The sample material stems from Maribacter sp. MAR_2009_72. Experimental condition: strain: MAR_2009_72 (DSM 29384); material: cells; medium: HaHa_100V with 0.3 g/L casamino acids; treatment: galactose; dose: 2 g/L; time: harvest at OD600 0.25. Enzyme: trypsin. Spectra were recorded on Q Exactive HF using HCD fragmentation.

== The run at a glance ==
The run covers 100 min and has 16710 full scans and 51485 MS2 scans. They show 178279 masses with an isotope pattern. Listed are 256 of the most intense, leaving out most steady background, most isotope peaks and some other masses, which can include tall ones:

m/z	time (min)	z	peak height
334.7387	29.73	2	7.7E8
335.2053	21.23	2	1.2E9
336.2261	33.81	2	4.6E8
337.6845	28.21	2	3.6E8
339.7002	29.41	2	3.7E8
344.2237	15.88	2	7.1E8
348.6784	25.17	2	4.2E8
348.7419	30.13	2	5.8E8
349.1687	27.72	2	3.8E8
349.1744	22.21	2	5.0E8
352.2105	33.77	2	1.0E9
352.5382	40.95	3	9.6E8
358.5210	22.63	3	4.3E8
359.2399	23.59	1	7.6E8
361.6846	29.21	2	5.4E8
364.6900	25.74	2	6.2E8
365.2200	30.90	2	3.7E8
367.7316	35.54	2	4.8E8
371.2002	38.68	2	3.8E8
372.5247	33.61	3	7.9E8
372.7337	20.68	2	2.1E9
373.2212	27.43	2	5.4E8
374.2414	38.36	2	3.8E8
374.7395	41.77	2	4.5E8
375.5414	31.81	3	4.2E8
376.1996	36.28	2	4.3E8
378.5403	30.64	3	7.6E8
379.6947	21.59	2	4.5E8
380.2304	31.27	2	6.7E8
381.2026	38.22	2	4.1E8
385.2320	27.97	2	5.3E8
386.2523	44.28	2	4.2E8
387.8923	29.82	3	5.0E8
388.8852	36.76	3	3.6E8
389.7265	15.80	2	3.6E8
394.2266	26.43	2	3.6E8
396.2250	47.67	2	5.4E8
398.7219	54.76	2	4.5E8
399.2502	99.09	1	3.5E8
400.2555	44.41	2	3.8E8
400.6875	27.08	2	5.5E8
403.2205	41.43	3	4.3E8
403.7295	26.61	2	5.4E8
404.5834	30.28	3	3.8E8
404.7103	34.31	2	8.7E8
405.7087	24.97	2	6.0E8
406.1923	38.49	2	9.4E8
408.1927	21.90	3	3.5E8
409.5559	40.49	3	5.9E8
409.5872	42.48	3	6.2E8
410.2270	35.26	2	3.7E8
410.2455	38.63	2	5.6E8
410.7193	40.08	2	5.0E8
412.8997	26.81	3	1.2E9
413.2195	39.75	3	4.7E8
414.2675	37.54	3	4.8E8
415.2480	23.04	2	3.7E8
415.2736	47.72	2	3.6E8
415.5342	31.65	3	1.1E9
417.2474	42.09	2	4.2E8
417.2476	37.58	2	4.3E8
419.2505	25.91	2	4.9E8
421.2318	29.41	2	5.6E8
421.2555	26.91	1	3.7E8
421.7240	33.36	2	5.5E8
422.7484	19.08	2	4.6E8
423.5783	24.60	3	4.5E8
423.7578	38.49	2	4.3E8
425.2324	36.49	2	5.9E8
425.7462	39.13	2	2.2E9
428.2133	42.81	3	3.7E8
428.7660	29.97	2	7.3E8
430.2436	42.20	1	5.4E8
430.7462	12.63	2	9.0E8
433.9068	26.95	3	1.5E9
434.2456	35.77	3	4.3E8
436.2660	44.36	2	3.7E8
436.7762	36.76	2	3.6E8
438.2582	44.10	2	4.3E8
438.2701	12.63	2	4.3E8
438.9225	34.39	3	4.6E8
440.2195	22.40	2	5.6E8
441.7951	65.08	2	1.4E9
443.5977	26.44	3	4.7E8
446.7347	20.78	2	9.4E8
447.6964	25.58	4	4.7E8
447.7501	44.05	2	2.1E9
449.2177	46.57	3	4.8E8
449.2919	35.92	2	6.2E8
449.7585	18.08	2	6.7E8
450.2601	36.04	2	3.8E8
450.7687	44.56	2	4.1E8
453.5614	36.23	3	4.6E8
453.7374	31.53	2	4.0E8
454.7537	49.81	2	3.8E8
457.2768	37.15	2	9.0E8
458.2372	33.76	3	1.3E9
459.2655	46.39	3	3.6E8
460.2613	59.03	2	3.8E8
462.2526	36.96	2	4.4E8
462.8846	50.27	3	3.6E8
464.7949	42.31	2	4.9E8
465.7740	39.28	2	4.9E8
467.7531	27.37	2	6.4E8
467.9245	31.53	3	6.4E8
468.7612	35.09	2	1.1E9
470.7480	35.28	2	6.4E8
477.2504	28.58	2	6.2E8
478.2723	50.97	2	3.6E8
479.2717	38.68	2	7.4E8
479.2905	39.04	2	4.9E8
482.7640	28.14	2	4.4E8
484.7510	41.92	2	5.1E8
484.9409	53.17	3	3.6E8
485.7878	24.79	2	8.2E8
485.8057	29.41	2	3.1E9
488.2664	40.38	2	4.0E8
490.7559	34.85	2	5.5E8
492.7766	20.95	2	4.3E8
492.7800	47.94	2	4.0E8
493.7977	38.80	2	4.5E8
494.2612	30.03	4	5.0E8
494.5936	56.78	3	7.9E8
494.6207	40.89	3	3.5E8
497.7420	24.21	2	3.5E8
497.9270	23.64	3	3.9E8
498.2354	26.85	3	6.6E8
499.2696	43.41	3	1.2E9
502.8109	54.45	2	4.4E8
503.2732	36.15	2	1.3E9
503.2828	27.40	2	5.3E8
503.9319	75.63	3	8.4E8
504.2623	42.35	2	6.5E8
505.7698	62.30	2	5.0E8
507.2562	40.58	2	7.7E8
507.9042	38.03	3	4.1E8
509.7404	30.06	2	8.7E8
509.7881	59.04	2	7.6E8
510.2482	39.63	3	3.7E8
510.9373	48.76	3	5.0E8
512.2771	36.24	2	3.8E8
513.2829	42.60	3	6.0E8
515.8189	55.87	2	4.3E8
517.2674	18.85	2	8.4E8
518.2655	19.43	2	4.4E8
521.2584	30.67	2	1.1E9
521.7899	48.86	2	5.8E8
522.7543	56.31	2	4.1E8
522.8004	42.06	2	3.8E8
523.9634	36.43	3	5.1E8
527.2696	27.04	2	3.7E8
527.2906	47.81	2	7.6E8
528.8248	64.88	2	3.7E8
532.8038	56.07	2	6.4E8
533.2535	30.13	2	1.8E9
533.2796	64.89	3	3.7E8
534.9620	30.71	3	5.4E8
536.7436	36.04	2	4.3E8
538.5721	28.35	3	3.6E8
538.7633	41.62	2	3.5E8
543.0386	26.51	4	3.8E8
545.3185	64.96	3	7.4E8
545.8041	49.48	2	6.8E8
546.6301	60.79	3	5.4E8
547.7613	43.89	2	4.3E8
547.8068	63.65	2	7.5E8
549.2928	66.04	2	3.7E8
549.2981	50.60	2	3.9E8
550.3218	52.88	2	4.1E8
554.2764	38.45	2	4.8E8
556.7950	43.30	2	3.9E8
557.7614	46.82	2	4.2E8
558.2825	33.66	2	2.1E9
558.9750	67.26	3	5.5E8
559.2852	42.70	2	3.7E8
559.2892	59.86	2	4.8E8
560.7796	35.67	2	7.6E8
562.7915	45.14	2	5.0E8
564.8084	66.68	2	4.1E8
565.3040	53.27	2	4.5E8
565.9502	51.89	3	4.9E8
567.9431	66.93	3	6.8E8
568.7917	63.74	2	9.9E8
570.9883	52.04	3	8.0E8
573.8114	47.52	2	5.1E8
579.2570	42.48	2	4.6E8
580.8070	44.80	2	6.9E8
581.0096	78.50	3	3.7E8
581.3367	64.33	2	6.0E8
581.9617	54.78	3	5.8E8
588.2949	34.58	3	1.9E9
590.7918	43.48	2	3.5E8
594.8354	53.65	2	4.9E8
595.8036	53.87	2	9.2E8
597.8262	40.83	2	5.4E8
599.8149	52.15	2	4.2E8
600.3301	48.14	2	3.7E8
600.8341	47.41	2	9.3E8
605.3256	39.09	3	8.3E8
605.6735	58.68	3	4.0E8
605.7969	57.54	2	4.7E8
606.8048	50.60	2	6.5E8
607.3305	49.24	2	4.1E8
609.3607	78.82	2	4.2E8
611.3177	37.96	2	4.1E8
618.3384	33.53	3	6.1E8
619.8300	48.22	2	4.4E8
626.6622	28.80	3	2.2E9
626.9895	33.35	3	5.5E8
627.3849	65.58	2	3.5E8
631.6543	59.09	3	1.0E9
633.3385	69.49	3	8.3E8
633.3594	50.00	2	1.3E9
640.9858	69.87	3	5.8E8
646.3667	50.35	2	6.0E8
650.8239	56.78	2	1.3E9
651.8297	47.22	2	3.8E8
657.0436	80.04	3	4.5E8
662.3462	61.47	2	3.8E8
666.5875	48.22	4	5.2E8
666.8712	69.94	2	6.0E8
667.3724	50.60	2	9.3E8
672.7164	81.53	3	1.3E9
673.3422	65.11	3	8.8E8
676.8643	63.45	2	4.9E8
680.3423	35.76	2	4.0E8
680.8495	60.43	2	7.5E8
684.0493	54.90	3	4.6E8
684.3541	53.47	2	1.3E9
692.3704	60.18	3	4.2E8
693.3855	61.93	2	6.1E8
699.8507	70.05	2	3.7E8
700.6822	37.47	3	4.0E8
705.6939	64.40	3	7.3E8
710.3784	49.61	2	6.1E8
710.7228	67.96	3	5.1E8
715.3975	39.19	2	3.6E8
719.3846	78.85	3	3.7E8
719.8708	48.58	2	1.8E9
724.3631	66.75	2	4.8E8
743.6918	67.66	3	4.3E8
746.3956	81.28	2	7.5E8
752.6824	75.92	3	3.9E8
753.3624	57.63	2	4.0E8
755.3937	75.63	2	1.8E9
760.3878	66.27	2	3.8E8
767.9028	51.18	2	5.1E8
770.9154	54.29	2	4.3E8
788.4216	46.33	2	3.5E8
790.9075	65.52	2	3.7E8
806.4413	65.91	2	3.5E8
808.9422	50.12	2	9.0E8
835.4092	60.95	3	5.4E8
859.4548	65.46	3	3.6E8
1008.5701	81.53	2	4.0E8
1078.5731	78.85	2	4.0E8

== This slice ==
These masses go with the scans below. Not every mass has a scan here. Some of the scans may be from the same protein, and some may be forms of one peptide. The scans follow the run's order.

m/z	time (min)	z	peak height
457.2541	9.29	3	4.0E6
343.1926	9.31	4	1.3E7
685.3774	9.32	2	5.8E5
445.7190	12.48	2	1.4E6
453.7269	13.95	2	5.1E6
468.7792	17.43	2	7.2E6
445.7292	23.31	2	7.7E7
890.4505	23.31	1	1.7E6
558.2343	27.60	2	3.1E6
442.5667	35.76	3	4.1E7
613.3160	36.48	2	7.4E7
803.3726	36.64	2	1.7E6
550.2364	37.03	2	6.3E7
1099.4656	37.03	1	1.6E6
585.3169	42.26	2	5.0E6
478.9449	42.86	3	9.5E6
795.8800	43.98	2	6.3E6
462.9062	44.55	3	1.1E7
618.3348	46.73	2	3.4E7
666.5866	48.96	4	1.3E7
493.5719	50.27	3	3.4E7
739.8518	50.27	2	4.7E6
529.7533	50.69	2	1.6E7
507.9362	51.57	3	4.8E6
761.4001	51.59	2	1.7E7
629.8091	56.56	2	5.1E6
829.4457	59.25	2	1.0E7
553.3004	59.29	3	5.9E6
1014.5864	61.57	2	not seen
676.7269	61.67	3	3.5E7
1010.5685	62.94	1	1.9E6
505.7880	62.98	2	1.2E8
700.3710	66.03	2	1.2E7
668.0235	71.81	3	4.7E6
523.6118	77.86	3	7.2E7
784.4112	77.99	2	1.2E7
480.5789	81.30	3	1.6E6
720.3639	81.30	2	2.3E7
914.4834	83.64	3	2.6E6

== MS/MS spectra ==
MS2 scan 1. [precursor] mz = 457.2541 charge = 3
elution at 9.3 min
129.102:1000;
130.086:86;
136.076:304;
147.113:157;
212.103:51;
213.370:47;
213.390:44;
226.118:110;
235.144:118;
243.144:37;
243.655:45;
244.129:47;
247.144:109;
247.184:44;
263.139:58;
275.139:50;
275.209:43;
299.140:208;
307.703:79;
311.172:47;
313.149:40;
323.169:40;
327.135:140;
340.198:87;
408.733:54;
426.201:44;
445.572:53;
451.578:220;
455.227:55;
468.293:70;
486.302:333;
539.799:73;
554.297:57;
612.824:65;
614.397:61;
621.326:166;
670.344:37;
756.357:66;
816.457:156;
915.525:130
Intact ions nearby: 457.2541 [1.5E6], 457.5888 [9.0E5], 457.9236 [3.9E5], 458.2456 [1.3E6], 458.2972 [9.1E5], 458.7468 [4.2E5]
Call: KYYVSDKPNKK
Estimated confidence: 99%
Ions assigned:
y1-H2O 129.102
y4 486.302
imm(Y) 136.076
p-NH3^3+ 451.578
internal-YY-CO 299.140
y10^2+ 621.326
y1 147.113
y7 816.457
internal-YY 327.135
y8 915.525
y4-NH3^2+ 235.144
internal-KPN 340.198
y1-NH3 130.086
y5^2+ 307.703
y9^2+ 539.799
y4-H2O 468.293
b6 756.357
y5 614.397
internal-YV 263.139
b4 554.297
b3 455.227
y7^2+ 408.733
internal-PN 212.103
b2-NH3 275.139
internal-DK 244.129
y4^2+ 243.655
internal-YYV 426.201
y2 275.209
internal-NK 243.144

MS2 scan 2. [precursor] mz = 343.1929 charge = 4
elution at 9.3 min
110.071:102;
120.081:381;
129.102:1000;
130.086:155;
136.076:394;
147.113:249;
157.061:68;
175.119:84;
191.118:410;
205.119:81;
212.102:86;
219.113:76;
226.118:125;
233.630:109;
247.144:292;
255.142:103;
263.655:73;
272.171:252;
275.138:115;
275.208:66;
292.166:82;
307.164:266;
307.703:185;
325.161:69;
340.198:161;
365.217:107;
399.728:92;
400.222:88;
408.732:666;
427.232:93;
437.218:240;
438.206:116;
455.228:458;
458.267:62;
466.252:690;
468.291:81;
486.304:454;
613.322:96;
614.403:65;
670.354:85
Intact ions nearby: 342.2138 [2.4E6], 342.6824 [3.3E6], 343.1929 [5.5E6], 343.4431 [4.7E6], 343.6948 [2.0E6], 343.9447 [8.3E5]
Same neutral mass as scan 1, at another charge and at about the same time. Shared peaks include scan 1's b3, y1, y2, y4, y5, y5^2+ and y7^2+.
Call: KYYVSDKPNKK
Estimated confidence: 99%
Ions assigned:
y1-H2O 129.102
y7^2+ 408.732
b3 455.228
y4 486.304
imm(Y) 136.076
y1 147.113
b3-H2O 437.218
y5^2+ 307.703
internal-KPN 340.198
y1-NH3 130.086
b3-NH3 438.206
b2-NH3 275.138
y6^2+ 365.217
a3 427.232
y7-H2O^2+ 399.728
y7-NH3^2+ 400.222
internal-PN 212.102
b2 292.166
y4-H2O 468.291
b3-H2O^2+ 219.113
y2 275.208
y5 614.403
y8^2+ 458.267

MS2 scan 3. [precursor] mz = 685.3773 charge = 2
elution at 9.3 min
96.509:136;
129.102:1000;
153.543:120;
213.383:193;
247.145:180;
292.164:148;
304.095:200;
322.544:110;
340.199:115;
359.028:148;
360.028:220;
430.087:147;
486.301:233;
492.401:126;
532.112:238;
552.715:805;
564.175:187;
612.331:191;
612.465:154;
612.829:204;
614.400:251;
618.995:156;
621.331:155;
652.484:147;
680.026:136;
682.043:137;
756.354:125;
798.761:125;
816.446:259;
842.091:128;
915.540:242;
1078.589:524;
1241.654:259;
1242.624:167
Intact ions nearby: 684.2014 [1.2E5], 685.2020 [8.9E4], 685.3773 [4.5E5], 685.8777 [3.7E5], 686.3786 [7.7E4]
The same neutral mass as scan 1, in a different charge state and at about the same time. The peaks in common include that scan's b6, y4, y5, y7, y8 and y10^2+.
Call: KYYVSDKPNKK
Estimated confidence: 99%
Ions assigned:
y1-H2O 129.102
y9 1078.589
y10 1241.654
y7 816.446
y5 614.400
y8 915.540
y4 486.301
y10-NH3^2+ 612.829
b10^2+ 612.331
y10^2+ 621.331
b2 292.164
b6 756.354
internal-KPN 340.199

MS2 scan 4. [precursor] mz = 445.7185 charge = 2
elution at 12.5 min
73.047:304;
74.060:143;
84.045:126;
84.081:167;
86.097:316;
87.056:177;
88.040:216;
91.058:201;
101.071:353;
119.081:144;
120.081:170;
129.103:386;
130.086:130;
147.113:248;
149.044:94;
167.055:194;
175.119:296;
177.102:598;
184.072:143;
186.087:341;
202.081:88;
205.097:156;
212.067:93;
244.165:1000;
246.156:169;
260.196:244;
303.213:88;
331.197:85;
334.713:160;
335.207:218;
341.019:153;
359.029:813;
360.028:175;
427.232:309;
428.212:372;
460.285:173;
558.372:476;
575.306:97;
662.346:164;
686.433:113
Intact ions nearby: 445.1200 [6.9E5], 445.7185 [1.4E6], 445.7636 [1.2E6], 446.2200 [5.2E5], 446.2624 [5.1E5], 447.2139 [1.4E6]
Call: NNSDTLAR
Estimated confidence: 90%
Ions assigned:
imm(L/I) 86.097
y1 175.119
imm(D) 88.040
a1 87.056
y4 460.285
y2 246.156
y6 662.346
imm(T) 74.060
y5 575.306
b2-NH3 212.067

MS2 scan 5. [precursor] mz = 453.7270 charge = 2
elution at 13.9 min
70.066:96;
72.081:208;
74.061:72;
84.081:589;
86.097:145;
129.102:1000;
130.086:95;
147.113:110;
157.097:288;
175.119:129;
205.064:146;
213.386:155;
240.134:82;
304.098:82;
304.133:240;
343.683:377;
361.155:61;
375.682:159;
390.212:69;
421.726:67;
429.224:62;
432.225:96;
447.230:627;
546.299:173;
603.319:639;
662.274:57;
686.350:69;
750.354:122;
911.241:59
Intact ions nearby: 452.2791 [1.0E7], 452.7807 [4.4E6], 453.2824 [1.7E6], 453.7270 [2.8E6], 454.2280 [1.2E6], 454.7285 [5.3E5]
Call: GVM[+15.9949]GVGTNR
Estimated confidence: 99%
Ions assigned:
a2 129.102
y6 603.319
y4 447.230
y7-CH4SO^2+ 343.683
b2 157.097
b3 304.133
imm(V) 72.081
y5 546.299
y7^2+ 375.682
internal-M[+15.9949]G 205.064
y1 175.119
y7 750.354
b3-CH4SO 240.134
imm(T) 74.061
y3 390.212
p-CH4SO^2+ 421.726
y4-H2O 429.224
b4 361.155

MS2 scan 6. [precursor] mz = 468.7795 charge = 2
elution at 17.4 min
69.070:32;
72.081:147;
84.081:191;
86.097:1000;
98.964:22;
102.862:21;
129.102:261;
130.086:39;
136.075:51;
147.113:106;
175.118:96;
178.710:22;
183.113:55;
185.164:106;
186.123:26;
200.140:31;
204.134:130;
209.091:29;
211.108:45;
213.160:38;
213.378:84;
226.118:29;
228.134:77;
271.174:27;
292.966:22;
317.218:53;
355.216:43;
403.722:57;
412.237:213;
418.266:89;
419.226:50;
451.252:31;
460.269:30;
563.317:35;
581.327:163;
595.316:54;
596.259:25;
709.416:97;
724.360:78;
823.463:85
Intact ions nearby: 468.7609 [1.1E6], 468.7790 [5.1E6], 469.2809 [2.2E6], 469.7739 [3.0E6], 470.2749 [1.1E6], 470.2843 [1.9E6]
Call: INKYTLGK
Estimated confidence: 99%
Ions assigned:
imm(L/I) 86.097
y1-H2O 129.102
y7^2+ 412.237
imm(K-NH3) 84.081
y5 581.327
y2 204.134
y1 147.113
y6 709.416
y4 418.266
y7 823.463
b2 228.134
y7-NH3^2+ 403.722
y3 317.218
imm(Y) 136.075
b2-NH3 211.108
y6^2+ 355.216
y1-NH3 130.086
y5-H2O 563.317
a2 200.140
p-NH3^2+ 460.269
y2-H2O 186.123

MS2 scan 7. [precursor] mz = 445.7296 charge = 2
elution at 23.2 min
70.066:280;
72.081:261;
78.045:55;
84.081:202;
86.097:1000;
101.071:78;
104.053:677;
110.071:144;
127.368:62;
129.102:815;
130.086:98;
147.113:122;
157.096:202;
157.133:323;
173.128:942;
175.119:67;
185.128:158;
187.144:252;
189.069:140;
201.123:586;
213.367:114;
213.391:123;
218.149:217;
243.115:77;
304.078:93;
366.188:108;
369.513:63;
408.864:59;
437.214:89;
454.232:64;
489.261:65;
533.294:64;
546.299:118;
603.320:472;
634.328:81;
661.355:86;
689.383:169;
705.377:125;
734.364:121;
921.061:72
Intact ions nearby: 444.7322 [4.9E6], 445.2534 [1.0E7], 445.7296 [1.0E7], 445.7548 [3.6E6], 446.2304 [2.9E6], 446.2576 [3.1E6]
Relative to scan 5, this peptide measures about 15.99 Da lighter. The peaks in common include scan 5's b2, y1, y5 and y6. Moved by the same mass: that scan's y7 to 734.364.
Call: GVMGVGTNR
Estimated confidence: 95%
Ions assigned:
a2 129.102
imm(M) 104.053
y6 603.320
imm(V) 72.081
b2 157.096
y7 734.364
y5 546.299
p-NH3^2+ 437.214
y1 175.119

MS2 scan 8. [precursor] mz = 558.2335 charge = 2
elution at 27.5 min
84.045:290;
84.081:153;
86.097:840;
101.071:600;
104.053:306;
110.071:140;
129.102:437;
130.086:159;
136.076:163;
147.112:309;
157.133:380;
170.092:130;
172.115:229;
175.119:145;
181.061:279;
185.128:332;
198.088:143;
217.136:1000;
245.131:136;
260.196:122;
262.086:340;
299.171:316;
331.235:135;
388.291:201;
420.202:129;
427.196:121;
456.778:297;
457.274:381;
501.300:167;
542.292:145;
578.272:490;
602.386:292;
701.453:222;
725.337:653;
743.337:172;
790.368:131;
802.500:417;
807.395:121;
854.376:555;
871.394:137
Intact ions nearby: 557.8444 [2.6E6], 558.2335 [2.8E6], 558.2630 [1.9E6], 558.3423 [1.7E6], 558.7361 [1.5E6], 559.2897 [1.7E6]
Call: NM[+15.9949]EFGTGGMR
Estimated confidence: 99%
Ions assigned:
y7 725.337
y8 854.376
y6 578.272
b2 262.086
imm(M) 104.053
imm(E-H2O) 84.045
y1 175.119
b2-CH4SO 198.088
y4 420.202

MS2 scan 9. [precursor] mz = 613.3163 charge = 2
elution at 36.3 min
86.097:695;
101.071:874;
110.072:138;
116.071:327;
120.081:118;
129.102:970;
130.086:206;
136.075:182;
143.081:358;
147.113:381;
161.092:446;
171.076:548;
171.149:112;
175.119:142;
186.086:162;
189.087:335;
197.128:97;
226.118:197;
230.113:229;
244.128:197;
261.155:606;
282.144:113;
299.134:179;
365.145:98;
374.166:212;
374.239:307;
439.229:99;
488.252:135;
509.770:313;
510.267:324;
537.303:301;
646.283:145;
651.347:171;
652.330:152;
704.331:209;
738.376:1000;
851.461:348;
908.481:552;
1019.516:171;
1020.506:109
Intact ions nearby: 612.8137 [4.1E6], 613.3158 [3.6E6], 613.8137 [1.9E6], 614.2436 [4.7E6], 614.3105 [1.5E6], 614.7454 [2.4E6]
Call: STQGLSNYLNK isolated at M+1
Estimated confidence: 99%
Ions assigned:
y6 738.376
y1-H2O 129.102
imm(Q) 101.071
imm(L/I) 86.097
y2 261.155
y8 908.481
b2-H2O 171.076
a2 161.092
y1 147.113
y7 851.461
b2 189.087
y9-H2O^2+ 13C 510.267
y9-H2O^2+ 509.770
y3 374.239
y4 537.303
internal-TQ 230.113
b4 374.166
y1-NH3 130.086
y2-NH3 244.128
imm(Y) 136.075
b3-H2O 299.134
y9-NH3 1019.516
y5 651.347
internal-QG 186.086
internal-SNY 365.145

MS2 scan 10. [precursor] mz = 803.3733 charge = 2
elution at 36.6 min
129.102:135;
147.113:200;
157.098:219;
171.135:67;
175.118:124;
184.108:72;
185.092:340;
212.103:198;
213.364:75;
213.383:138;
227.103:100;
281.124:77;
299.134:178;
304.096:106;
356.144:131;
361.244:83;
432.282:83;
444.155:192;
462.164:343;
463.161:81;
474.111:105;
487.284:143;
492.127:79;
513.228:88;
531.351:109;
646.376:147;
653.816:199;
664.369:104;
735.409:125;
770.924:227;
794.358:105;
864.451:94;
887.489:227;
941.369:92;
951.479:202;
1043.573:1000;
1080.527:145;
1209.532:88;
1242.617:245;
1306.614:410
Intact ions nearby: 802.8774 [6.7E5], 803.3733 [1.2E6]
Call: SPNPEESEALSM[+15.9949]AVK isolated at M+1
Estimated confidence: 99%
Ions assigned:
y12 1306.614
b2 185.092
y12-CH4SO 1242.617
a2 157.098
y9 951.479
y1 147.113
y12^2+ 653.816
b3 299.134
y10 1080.527
y5-CH4SO 487.284
y1-H2O 129.102
internal-PEE 356.144
y7 735.409
p-NH3^2+ 794.358
y6 664.369
y8 864.451
b9 941.369
b3-H2O 281.124

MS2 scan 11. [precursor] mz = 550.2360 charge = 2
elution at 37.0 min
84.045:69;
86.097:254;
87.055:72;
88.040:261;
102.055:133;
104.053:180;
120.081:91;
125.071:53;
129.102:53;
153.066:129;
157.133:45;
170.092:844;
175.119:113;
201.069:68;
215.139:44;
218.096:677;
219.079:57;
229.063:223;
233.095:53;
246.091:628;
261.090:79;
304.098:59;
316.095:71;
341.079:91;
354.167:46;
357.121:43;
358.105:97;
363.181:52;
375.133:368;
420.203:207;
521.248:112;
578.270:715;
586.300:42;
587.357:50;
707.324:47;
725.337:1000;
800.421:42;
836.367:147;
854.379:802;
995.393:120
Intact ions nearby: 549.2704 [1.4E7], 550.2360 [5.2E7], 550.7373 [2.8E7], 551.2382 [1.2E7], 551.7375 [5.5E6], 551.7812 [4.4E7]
Against scan 8, this peptide measures about 16.00 Da lighter. The peaks in common include scan 8's y1, y4, y6, y7 and y8. Shifted by that mass: that scan's b2 to 246.091.
Call: NMEFGTGGMR
Estimated confidence: 99%
Ions assigned:
y7 725.337
y8 854.379
y6 578.270
a2 218.096
b2 246.091
b3 375.133
b2-NH3 229.063
y4 420.203
imm(M) 104.053
y8-H2O 836.367
imm(E) 102.055
y1 175.119
y5 521.248
b3-NH3 358.105
imm(F) 120.081
internal-ME 261.090
a1 87.055
imm(E-H2O) 84.045
internal-ME-CO 233.095
y3 363.181
y7-H2O 707.324
y7-H2O^2+ 354.167
b3-H2O 357.121

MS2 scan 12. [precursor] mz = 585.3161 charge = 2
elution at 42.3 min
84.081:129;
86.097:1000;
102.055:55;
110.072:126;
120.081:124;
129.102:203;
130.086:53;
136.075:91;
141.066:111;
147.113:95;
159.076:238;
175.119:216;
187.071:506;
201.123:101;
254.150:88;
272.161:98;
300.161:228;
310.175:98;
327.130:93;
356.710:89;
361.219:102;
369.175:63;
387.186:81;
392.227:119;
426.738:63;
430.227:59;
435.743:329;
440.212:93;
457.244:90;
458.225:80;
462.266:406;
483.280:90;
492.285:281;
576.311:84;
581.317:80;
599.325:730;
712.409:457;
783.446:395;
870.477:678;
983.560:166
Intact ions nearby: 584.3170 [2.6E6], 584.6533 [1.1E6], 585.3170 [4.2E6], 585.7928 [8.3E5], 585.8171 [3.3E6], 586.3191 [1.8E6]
Call: GELSALHTSVR
Estimated confidence: 99%
Ions assigned:
imm(L/I) 86.097
y5 599.325
y8 870.477
b2 187.071
y6 712.409
y4 462.266
y7 783.446
y8^2+ 435.743
y9^2+ 492.285
a2 159.076
y1 175.119
y9 983.560
imm(H) 110.072
y7^2+ 392.227
y3 361.219
internal-LS 201.123
a3 272.161
b5-H2O 440.212
y9-H2O^2+ 483.280
y6^2+ 356.710
p-H2O^2+ 576.311
b4 387.186
b5 458.225
y5-H2O 581.317
y8-H2O^2+ 426.738
b4-H2O 369.175
a5 430.227
imm(E) 102.055

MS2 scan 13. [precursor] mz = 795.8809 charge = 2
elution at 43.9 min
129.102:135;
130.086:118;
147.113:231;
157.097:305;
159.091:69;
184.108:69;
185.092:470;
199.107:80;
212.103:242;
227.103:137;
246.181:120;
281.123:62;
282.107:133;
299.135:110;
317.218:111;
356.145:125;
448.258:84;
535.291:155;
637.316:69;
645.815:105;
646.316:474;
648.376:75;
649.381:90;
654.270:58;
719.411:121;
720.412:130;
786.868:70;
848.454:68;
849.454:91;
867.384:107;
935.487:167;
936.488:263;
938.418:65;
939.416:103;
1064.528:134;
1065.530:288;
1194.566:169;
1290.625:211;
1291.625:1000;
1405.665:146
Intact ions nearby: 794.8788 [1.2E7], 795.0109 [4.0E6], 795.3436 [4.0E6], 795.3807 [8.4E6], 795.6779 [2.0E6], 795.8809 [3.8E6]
Call: SPNPEESEALSMAVK isolated at M+2
Estimated confidence: 99%
Ions assigned:
y12 13C 1291.625
y12^2+ 13C 646.316
b2 185.092
a2 157.097
y10 13C 1065.530
y9 13C 936.488
internal-PN 212.103
y1 147.113
y12 1290.625
y9 935.487
y5 535.291
internal-PE 227.103
y1-H2O 129.102
y10 1064.528
b3-NH3 282.107
y7 13C 720.412
internal-PEE 356.145
y7 719.411
y2 246.181
y1-NH3 130.086
y3 317.218
b3 299.135
y12^2+ 645.815
y8 13C 849.454
y6 13C 649.381
y4 448.258
internal-PE-CO 199.107
y6 648.376
internal-PN-CO 184.108
y8 848.454
b3-H2O 281.123
b6 654.270

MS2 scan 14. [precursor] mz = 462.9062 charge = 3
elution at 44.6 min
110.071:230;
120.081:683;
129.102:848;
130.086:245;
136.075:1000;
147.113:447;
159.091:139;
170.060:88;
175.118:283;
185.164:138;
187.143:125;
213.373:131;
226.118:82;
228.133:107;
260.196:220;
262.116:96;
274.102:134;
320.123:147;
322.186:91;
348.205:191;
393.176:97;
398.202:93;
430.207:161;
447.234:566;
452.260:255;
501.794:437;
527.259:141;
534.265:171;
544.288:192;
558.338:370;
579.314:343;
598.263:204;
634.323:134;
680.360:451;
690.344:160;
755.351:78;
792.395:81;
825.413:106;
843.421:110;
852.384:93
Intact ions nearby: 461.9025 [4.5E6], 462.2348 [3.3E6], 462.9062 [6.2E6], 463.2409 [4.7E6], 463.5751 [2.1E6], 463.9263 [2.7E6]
Call: KNFGPYTDGFIK
Estimated confidence: 99%
Ions assigned:
imm(Y) 136.075
y1-H2O 129.102
imm(F) 120.081
b4 447.234
y6 680.360
y1 147.113
y5 579.314
y1-NH3 130.086
y2 260.196
b5 544.288
b4-NH3 430.207
internal-DGF 320.123
b5-NH3 527.259
internal-TDG 274.102
y7 843.421
y7-H2O 825.413
internal-NF 262.116
b2-NH3 226.118

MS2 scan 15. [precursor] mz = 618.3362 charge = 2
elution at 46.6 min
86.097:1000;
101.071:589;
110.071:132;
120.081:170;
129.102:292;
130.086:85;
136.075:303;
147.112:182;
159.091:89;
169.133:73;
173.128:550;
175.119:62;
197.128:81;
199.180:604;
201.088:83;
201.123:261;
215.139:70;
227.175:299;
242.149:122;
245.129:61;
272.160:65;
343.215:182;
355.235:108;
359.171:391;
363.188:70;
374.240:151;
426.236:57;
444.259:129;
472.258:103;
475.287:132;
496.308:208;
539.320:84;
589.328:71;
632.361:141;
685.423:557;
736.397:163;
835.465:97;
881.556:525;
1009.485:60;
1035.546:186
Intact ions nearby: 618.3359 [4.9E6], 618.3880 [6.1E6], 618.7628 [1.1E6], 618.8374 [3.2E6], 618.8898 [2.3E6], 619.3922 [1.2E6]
Call: TVAEVFSANGIK
Estimated confidence: 99%
Ions assigned:
imm(L/I) 86.097
a2 173.128
y1-H2O 129.102
b2 201.123
y10 1035.546
y1 147.112
imm(F) 120.081
y7 736.397
y8 835.465
y1-NH3 130.086
y6 589.328
b3 272.160

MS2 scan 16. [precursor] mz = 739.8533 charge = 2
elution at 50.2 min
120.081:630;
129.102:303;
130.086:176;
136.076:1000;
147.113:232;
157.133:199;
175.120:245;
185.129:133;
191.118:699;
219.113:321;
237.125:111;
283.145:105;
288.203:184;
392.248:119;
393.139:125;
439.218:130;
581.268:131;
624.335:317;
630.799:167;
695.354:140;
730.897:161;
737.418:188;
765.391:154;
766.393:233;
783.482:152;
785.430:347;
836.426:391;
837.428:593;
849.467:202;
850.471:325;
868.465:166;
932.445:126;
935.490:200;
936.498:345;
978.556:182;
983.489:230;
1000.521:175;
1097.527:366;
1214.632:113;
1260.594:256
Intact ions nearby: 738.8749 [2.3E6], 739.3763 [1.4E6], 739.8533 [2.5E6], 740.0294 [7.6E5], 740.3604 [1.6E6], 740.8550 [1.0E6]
Call: AFYNDMLGKYEK
Estimated confidence: 99%
Ions assigned:
imm(Y) 136.076
a2 191.118
imm(F) 120.081
y9 1097.527
b2 219.113
y5 624.335
y1-H2O 129.102
y10 1260.594
y1 147.113
y8 983.489
y6 737.418
y1-NH3 130.086
y10^2+ 630.799
y7 868.465
y3 439.218
internal-YND 393.139
Likely co-fragmented peptide: ALDNQVAALYNER, 2+, precursor 738.87. Ions: y1 175.120, b2 185.129, y4 581.268, y6 765.391, y7 836.426, y8 935.490

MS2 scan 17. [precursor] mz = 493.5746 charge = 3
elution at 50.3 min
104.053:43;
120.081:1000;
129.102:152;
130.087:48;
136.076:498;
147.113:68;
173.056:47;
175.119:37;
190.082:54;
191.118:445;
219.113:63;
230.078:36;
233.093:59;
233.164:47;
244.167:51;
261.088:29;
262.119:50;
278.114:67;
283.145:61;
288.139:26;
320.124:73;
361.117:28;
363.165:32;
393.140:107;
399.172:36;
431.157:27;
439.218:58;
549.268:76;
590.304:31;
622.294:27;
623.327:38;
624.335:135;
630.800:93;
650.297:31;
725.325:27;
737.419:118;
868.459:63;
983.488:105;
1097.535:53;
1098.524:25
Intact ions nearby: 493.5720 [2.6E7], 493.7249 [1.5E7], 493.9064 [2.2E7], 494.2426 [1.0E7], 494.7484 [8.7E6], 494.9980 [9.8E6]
The same neutral mass as scan 16, at another charge and at about the same time. Recurring here: scan 16's y1, y3, y5, y6, y7, y8, y9 and y10^2+.
Call: AFYNDMLGKYEK
Estimated confidence: 90%
Ions assigned:
imm(F) 120.081
imm(Y) 136.076
a2 191.118
y1-H2O 129.102
y5 624.335
y6 737.419
internal-YND 393.140
y8 983.488
y10^2+ 630.800
y9^2+ 549.268
y1 147.113
internal-YN 278.114
b2 219.113
y7 868.459
y3 439.218
y9 1097.535
y1-NH3 130.087
imm(M) 104.053
internal-ND 230.078
internal-NDM 361.117

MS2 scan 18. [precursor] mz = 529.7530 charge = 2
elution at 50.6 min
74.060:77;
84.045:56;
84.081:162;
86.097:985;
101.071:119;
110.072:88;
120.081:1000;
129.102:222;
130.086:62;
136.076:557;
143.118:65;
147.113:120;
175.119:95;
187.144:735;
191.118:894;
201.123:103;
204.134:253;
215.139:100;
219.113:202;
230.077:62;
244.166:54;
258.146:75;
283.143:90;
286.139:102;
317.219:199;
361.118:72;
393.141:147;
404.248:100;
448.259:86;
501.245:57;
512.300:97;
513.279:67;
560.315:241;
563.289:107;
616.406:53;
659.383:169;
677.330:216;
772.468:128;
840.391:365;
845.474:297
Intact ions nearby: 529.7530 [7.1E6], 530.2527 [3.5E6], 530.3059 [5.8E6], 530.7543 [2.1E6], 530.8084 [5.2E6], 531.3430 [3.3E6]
Against scan 16, this peptide measures about 420.20 Da lighter. Shared peaks include that scan's b2 and y1. Moved by the same mass: that scan's y5 to 204.134 (y2 here), y6 to 317.219 (y3 here), y7 to 448.259 (y4 here), y8 to 563.289 (y5 here), y9 to 677.330 (y6 here).
Call: AFYNDMLGK
Estimated confidence: 99%
Ions assigned:
imm(F) 120.081
imm(L/I) 86.097
a2 191.118
imm(Y) 136.076
y7 840.391
y2 204.134
y1-H2O 129.102
y6 677.330
b2 219.113
y3 317.219
imm(K-NH3) 84.081
internal-YND 393.141
y1 147.113
y5 563.289
y4 448.259
internal-NDM 361.118
internal-ND 230.077
y1-NH3 130.086

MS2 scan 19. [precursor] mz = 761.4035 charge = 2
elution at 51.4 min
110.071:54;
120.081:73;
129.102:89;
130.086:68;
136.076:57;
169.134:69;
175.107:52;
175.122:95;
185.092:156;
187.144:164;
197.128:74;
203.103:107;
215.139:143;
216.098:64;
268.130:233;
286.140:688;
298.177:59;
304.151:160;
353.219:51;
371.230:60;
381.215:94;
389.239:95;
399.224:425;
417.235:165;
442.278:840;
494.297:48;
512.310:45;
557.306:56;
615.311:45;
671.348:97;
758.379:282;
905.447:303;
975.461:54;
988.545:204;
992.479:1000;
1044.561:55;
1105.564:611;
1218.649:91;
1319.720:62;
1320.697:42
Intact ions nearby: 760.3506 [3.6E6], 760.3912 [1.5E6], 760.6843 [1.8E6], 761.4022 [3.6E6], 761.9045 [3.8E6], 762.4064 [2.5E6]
Call: TTTIISFSNDPVAR
Estimated confidence: 90%
Ions assigned:
y9 992.479
y4 442.278
b3-H2O 286.140
y10 1105.564
b4-H2O 399.224
y8 905.447
y7 758.379
b4 417.235
internal-TI-CO 187.144
b3 304.151
b2-H2O 185.092
internal-TI 215.139
b2 203.103
y6 671.348
a4 389.239
y11 1218.649
internal-PV 197.128
imm(F) 120.081
internal-PV-CO 169.134
y5 557.306
y9-NH3 975.461
a2 175.107
b5-H2O 512.310

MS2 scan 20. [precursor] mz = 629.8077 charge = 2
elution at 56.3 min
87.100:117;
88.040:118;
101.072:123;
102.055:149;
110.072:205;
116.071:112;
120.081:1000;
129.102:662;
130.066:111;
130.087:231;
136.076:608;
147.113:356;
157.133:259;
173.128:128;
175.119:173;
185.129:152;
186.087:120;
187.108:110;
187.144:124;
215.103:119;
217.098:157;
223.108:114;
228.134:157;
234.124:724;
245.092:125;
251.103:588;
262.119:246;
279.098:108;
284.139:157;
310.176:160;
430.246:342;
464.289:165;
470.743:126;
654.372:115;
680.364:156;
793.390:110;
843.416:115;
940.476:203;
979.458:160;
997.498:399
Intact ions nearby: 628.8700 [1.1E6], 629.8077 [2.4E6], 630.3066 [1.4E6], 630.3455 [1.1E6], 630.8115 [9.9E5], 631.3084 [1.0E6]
Relative to scan 14, this peptide measures about 128.10 Da lighter. Recurring here: that scan's y1, y6 and y7.
Call: NFGPYTDGFIK
Estimated confidence: 99%
Ions assigned:
imm(F) 120.081
a2 234.124
y1-H2O 129.102
imm(Y) 136.076
y9 997.498
y1 147.113
b2 262.119
y1-NH3 130.087
y8 940.476
y4 464.289
y6 680.364
y8^2+ 470.743
b2-NH3 245.092
imm(D) 88.040
y7 843.416

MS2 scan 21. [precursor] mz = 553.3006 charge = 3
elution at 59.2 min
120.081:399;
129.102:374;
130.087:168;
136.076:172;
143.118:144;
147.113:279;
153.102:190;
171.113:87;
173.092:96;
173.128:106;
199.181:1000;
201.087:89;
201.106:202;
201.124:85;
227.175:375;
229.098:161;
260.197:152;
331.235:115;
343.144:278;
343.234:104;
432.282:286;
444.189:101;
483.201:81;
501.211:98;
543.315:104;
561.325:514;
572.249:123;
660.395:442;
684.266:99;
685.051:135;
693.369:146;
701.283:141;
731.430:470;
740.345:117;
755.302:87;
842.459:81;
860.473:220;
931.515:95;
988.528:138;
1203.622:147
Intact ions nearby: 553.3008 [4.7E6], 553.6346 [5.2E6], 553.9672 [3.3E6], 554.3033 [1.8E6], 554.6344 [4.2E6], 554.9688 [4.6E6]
Call: LLPMNTGAEAVETALK
Estimated confidence: 99%
Ions assigned:
a2 199.181
y5 561.325
y7 731.430
y6 660.395
b2 227.175
y1-H2O 129.102
y4 432.282
y1 147.113
internal-PMN 343.144
y8 860.473
y1-NH3 130.087
y2 260.197
y12 1203.622
internal-AV-CO 143.118
y10 988.528
internal-PMNTGA 572.249
y3 331.235
y5-H2O 543.315
internal-PMNT 444.189
internal-PMNTG 501.211
internal-TA 173.092
y9 931.515
internal-AE 201.087
internal-AV 171.113
y8-H2O 842.459

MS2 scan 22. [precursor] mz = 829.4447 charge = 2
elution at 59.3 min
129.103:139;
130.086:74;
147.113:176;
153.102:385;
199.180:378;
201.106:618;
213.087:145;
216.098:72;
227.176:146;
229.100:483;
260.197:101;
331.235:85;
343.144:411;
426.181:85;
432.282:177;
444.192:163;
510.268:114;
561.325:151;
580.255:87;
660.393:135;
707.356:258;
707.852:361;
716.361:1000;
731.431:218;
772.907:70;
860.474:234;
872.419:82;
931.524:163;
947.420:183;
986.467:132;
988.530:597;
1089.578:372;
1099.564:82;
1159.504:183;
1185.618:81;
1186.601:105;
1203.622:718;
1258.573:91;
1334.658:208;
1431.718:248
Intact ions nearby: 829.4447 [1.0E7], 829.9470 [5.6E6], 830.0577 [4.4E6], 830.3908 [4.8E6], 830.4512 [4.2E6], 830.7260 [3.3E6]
The same neutral mass as scan 21, in a different charge state and at about the same time. Recurring here: scan 21's y3, y4, y5, y6, y7, y8, y10 and y12.
Call: LLPMNTGAEAVETALK
Estimated confidence: 99%
Ions assigned:
y14^2+ 716.361
y12 1203.622
internal-PM-CO 201.106
y10 988.530
internal-PM 229.100
internal-PMN 343.144
a2 199.180
y11 1089.578
y14-NH3^2+ 707.852
y14-H2O^2+ 707.356
y14 1431.718
y8 860.474
y7 731.431
y13 1334.658
y4 432.282
y1 147.113
internal-PMNT 444.192
y5 561.325
b2 227.176
y1-H2O 129.103
y6 660.393
y12-NH3 1186.601
y2 260.197
y3 331.235
y12-H2O 1185.618
y1-NH3 130.086
internal-NT 216.098
y15^2+ 772.907
Likely co-fragmented peptide: LDFDRDANPDVMLNFNTPEHK, 3+, precursor 830.06. Ions: y4 510.268, b8 947.420, y8 986.467, b10 1159.504, b11 1258.573

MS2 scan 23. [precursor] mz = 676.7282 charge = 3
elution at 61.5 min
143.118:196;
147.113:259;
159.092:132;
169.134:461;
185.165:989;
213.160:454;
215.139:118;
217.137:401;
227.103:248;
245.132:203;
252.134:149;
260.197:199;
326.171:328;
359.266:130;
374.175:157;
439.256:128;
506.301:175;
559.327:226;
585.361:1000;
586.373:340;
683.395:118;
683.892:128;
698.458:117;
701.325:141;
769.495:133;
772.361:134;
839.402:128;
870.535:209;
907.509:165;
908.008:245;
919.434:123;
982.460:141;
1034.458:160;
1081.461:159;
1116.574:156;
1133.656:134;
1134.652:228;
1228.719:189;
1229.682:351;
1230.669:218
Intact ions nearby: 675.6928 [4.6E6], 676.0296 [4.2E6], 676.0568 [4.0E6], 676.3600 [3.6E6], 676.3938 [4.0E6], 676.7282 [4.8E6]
Call: IVFTSLHGTSITAIPEVLK isolated at M+2
Estimated confidence: 99%
Ions assigned:
y5 585.361
a2 185.165
b2 213.160
internal-PEV 326.171
y1 147.113
internal-PE 227.103
y17^2+ 13C 908.008
y8 870.535
y2 260.197
y12 1228.719
y17^2+ 907.509
y7 769.495
y3 359.266
internal-IPEV 439.256
y13^2+ 13C 683.892
internal-IT 215.139
y13^2+ 683.395

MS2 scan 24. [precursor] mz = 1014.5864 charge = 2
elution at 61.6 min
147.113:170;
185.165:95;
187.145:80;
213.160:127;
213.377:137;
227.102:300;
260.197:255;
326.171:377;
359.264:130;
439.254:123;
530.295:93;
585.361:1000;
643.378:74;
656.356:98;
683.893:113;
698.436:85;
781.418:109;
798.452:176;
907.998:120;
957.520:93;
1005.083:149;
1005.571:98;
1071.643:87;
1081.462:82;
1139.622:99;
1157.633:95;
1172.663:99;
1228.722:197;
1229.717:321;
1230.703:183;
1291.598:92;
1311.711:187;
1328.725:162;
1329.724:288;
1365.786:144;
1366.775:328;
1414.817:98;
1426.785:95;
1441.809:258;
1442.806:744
Call: IVFTSLHGTSITAIPEVLK isolated at M+2
Estimated confidence: 90%
Ions assigned:
y5 585.361
b14 13C 1442.806
internal-PEV 326.171
y12 13C 1229.717
internal-PE 227.102
b13 13C 1329.724
b14 1441.809
y2 260.197
y12 1228.722
b7 798.452
y1 147.113
b13 1328.725
y13 1365.786
y3 359.264
b2 213.160
internal-IPEV 439.254
a2 185.165
b5-H2O 530.295
b6-H2O 643.378

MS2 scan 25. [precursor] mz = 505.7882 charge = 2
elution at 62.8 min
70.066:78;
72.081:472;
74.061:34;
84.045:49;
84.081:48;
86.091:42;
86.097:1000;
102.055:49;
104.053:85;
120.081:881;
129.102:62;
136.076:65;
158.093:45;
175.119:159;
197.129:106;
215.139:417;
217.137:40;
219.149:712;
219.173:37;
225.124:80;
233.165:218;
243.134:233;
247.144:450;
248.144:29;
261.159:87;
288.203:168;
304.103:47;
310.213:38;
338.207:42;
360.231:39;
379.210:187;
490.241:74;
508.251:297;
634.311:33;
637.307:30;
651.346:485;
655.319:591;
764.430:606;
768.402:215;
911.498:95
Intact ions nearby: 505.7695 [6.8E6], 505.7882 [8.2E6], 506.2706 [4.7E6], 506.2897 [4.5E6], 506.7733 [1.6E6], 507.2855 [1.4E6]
Call: VFLFSELR
Estimated confidence: 99%
Ions assigned:
imm(L/I) 86.097
imm(F) 120.081
a2 219.149
y6 764.430
y5 651.346
imm(V) 72.081
b2 247.144
internal-FL-CO 233.165
y2 288.203
y1 175.119
y7 911.498
internal-FL 261.159
imm(E-H2O) 84.045
imm(E) 102.055
y1-NH3 158.093
b3 360.231
Likely co-fragmented peptide: ELIFEGFR, 2+, precursor 505.77. Ions: b2 243.134, y3 379.210, y4 508.251, y5 655.319, y6 768.402

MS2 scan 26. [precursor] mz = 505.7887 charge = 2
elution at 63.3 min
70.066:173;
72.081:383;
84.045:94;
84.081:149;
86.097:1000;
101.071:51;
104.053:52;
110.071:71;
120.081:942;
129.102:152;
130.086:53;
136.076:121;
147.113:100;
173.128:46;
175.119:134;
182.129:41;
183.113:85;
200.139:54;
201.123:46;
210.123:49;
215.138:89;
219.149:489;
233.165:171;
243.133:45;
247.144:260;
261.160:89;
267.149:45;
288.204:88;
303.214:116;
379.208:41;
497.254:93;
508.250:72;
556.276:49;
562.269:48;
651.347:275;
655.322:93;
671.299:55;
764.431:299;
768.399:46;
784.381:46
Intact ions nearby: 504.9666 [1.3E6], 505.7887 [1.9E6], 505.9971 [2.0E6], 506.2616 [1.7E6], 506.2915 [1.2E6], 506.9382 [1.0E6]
The same precursor as scan 25. Recurring here: scan 25's b2, y1, y2, y5 and y6.
Call: VFLFSELR
Estimated confidence: 95%
Ions assigned:
imm(L/I) 86.097
imm(F) 120.081
a2 219.149
imm(V) 72.081
y6 764.431
y5 651.347
b2 247.144
internal-FL-CO 233.165
y1 175.119
imm(E-H2O) 84.045
internal-FL 261.160
internal-EL-CO 215.138
y2 288.204
internal-EL 243.133

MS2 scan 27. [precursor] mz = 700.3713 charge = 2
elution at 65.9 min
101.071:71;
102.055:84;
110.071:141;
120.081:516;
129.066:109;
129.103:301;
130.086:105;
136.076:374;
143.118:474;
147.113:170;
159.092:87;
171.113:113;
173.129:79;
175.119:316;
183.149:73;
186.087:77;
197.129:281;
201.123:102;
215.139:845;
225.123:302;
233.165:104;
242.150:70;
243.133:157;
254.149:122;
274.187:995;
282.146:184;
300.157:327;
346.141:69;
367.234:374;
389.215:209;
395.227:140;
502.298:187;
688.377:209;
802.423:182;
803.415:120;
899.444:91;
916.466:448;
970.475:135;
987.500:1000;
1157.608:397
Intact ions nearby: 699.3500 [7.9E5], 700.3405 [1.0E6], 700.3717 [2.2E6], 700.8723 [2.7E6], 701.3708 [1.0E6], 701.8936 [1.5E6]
Call: EIGIANNWLDVR
Estimated confidence: 99%
Ions assigned:
y8 987.500
y2 274.187
a2 215.139
internal-IG-CO 143.118
y7 916.466
y10 1157.608
b3 300.157
y1 175.119
b2-H2O 225.123
y3 389.215
y5 688.377
y4 502.298
b3-H2O 282.146
y6 802.423
b2 243.133
b4-H2O 395.227
y8-NH3 970.475
internal-IG 171.113
y7-NH3 899.444
imm(W) 159.092
a1 102.055
internal-AN 186.087
internal-GIA 242.150

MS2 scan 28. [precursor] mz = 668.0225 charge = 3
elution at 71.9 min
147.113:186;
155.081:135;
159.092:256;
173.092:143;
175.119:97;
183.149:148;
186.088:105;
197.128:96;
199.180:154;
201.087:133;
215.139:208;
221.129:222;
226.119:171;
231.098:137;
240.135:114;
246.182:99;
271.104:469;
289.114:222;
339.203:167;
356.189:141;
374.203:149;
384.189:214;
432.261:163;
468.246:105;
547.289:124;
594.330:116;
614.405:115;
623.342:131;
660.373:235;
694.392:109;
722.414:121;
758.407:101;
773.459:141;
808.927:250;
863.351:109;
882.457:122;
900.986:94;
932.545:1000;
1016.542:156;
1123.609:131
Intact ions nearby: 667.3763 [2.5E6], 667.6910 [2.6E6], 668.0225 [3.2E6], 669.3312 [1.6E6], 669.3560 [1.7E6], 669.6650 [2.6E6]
Call: EAALTEIEKNEILDWVK isolated at M+1
Estimated confidence: 99%
Ions assigned:
imm(W) 159.092
y13^2+ 808.927
y5 660.373
y1 147.113
y3 432.261
y8 1016.542
a2 173.092
y6 773.459
b2 201.087
y4 547.289
b5-H2O 468.246
y12^2+ 758.407
y2 246.182
y15^2+ 900.986

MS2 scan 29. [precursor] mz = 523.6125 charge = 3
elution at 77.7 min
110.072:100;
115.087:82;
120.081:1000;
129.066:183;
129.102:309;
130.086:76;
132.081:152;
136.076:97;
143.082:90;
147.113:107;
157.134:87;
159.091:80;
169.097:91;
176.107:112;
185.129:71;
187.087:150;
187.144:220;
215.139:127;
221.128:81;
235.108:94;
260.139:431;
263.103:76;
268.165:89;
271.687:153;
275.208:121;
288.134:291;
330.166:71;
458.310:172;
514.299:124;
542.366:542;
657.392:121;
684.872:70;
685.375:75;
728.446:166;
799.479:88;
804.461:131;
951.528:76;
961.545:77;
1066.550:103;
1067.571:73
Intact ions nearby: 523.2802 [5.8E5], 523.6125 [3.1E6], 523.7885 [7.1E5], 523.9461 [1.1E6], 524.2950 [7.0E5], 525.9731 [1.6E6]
Call: TWLTDFFDPAVKK isolated at M+1
Estimated confidence: 99%
Ions assigned:
imm(F) 120.081
y5 542.366
a2 260.139
y1-H2O 129.102
b2 288.134
internal-LT-CO 187.144
y5^2+ 271.687
y7 804.461
internal-LT 215.139
y6 657.392
y2 275.208
y1 147.113
y9 1066.550
internal-DF-CO 235.108
internal-PA 169.097
internal-PAV 268.165
imm(W) 159.091
internal-DF 263.103
y8 951.528
y1-NH3 130.086
internal-LTD 330.166

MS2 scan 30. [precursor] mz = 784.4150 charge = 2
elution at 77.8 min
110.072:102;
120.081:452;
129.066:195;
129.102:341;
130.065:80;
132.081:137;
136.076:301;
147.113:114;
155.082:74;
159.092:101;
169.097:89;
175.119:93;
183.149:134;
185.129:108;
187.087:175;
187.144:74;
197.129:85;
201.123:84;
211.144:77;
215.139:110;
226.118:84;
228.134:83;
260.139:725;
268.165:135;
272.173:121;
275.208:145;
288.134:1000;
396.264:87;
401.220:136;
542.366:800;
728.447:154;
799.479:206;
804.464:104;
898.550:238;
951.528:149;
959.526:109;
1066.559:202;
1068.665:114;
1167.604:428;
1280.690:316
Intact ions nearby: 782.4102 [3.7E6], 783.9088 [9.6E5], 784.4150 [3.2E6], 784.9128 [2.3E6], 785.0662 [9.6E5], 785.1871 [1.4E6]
Call: TWLTDFFDPAVKK
Estimated confidence: 99%
Ions assigned:
b2 288.134
y5 542.366
a2 260.139
imm(F) 120.081
y10 1167.604
y1-H2O 129.102
y11 1280.690
y9 1066.559
y8 951.528
y2 275.208
b3 401.220
internal-PAV 268.165
y1 147.113
internal-LT 215.139
y7 804.464
imm(W) 159.092
internal-PA 169.097
internal-PAVK 396.264
internal-LT-H2O 197.129
internal-LT-CO 187.144

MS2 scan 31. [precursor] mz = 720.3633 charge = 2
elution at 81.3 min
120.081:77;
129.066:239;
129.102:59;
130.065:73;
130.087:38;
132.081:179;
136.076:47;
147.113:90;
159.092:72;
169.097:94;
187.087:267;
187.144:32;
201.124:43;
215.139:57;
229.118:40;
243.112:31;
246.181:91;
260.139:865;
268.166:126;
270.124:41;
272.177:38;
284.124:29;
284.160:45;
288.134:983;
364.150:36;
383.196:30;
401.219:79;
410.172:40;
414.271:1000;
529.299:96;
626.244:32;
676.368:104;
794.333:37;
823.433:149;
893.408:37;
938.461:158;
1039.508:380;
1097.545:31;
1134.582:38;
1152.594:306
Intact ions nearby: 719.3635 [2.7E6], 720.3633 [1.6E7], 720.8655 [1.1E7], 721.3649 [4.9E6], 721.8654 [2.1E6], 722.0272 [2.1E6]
Compared with scan 30, this peptide measures about 128.10 Da lighter. Shared peaks include scan 30's b2, b3 and y1. Moved by the same mass: that scan's y5 to 414.271 (y4 here), y7 to 676.368 (y6 here), y8 to 823.433 (y7 here), y9 to 938.461 (y8 here), y10 to 1039.508 (y9 here).
Call: TWLTDFFDPAVK
Estimated confidence: 99%
Ions assigned:
y4 414.271
b2 288.134
a2 260.139
y9 1039.508
y10 1152.594
y8 938.461
y7 823.433
internal-PAV 268.166
y6 676.368
y5 529.299
internal-PA 169.097
y2 246.181
y1 147.113
b3 401.219
imm(F) 120.081
imm(W) 159.092
y1-H2O 129.102
internal-LT 215.139
b2-H2O 270.124
internal-DFF 410.172
y10-H2O 1134.582
y1-NH3 130.087
internal-TDF 364.150
internal-LT-CO 187.144
internal-DPA 284.124

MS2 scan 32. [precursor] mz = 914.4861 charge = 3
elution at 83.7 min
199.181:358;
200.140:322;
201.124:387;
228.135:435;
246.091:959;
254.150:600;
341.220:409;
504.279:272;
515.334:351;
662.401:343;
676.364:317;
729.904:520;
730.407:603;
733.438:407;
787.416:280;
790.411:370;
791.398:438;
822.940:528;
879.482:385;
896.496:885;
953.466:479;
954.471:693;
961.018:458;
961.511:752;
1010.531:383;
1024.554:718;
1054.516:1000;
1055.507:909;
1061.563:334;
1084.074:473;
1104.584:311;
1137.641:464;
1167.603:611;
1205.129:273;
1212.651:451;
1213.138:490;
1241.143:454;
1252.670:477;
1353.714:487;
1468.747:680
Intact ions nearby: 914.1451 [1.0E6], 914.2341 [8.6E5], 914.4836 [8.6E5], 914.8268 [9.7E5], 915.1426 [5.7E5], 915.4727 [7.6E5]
Call: GFIGSIFLSYLQSERDNLEQAILK
Estimated confidence: 60%
Ions assigned:
y18^2+ 1084.074
y21^2+ 1212.651
y17^2+ 1010.531

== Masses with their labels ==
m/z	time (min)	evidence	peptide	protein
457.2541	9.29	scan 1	KYYVSDKPNKK	-
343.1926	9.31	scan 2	KYYVSDKPNKK	-
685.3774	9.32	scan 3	KYYVSDKPNKK	-
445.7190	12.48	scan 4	NNSDTLAR	Phosphoglucomutase (A0A1H4TF95)
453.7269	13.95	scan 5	GVM[+15.9949]GVGTNR	Phosphoglucomutase (A0A1H4TF95)
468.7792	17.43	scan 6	INKYTLGK	Phosphoglucomutase (A0A1H4TF95)
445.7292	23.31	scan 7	GVMGVGTNR	Phosphoglucomutase (A0A1H4TF95)
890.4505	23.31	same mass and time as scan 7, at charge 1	GVMGVGTNR	Phosphoglucomutase (A0A1H4TF95)
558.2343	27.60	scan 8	NM[+15.9949]EFGTGGMR	Phosphoglucomutase (A0A1H4TF95)
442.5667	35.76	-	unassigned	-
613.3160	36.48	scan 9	STQGLSNYLNK isolated at M+1	Phosphoglucomutase (A0A1H4TF95)
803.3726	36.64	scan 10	SPNPEESEALSM[+15.9949]AVK isolated at M+1	Phosphoglucomutase (A0A1H4TF95)
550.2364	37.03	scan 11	NMEFGTGGMR	Phosphoglucomutase (A0A1H4TF95)
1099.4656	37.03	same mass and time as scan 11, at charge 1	NMEFGTGGMR	Phosphoglucomutase (A0A1H4TF95)
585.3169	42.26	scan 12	GELSALHTSVR	-
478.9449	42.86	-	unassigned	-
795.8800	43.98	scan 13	SPNPEESEALSMAVK isolated at M+2	Phosphoglucomutase (A0A1H4TF95)
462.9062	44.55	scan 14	KNFGPYTDGFIK	ornithine aminotransferase (A0ABY0UJY0)
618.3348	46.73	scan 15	TVAEVFSANGIK	Phosphoglucomutase (A0A1H4TF95)
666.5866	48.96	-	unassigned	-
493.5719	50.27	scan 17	AFYNDMLGKYEK	ornithine aminotransferase (A0ABY0UJY0)
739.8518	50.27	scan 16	AFYNDMLGKYEK	ornithine aminotransferase (A0ABY0UJY0)
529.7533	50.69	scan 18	AFYNDMLGK	ornithine aminotransferase (A0ABY0UJY0)
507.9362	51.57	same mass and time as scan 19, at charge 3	TTTIISFSNDPVAR	ornithine aminotransferase (A0ABY0UJY0)
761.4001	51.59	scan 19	TTTIISFSNDPVAR	ornithine aminotransferase (A0ABY0UJY0)
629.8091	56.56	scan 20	NFGPYTDGFIK	ornithine aminotransferase (A0ABY0UJY0)
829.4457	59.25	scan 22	LLPMNTGAEAVETALK	ornithine aminotransferase (A0ABY0UJY0)
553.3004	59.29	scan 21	LLPMNTGAEAVETALK	ornithine aminotransferase (A0ABY0UJY0)
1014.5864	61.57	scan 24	IVFTSLHGTSITAIPEVLK isolated at M+2	Phosphoglucomutase (A0A1H4TF95)
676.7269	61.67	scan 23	IVFTSLHGTSITAIPEVLK isolated at M+2	Phosphoglucomutase (A0A1H4TF95)
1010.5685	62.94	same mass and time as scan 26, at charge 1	VFLFSELR	Phosphoglucomutase (A0A1H4TF95)
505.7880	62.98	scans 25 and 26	VFLFSELR	Phosphoglucomutase (A0A1H4TF95)
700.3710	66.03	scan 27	EIGIANNWLDVR	-
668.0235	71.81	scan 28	EAALTEIEKNEILDWVK isolated at M+1	-
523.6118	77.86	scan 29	TWLTDFFDPAVKK isolated at M+1	Phosphoglucomutase (A0A1H4TF95)
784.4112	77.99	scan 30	TWLTDFFDPAVKK	Phosphoglucomutase (A0A1H4TF95)
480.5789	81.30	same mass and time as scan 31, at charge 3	TWLTDFFDPAVK	Phosphoglucomutase (A0A1H4TF95)
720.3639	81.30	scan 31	TWLTDFFDPAVK	Phosphoglucomutase (A0A1H4TF95)
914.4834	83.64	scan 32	GFIGSIFLSYLQSERDNLEQAILK (uncertain)	-

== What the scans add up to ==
- Scans 4, 5, 6, 7, 8, 9, 10, 11, 13, 15, 23, 24, 25, 26, 29, 30 and 31: 11 peptides of Phosphoglucomutase (SAMN05192540_3454, A0A1H4TF95, Maribacter dokdonensis). These scans cover residues 10-22, 42-79, 96-123, 225-243 and 268-282 of its 569 residues.
- Scans 14, 16, 17, 18, 19, 20, 21 and 22: 6 peptides of ornithine aminotransferase (SAMN05192545_2079, A0ABY0UJY0, Maribacter dokdonensis). These scans cover residues 84-95, 106-121 and 151-176 of its 415 residues.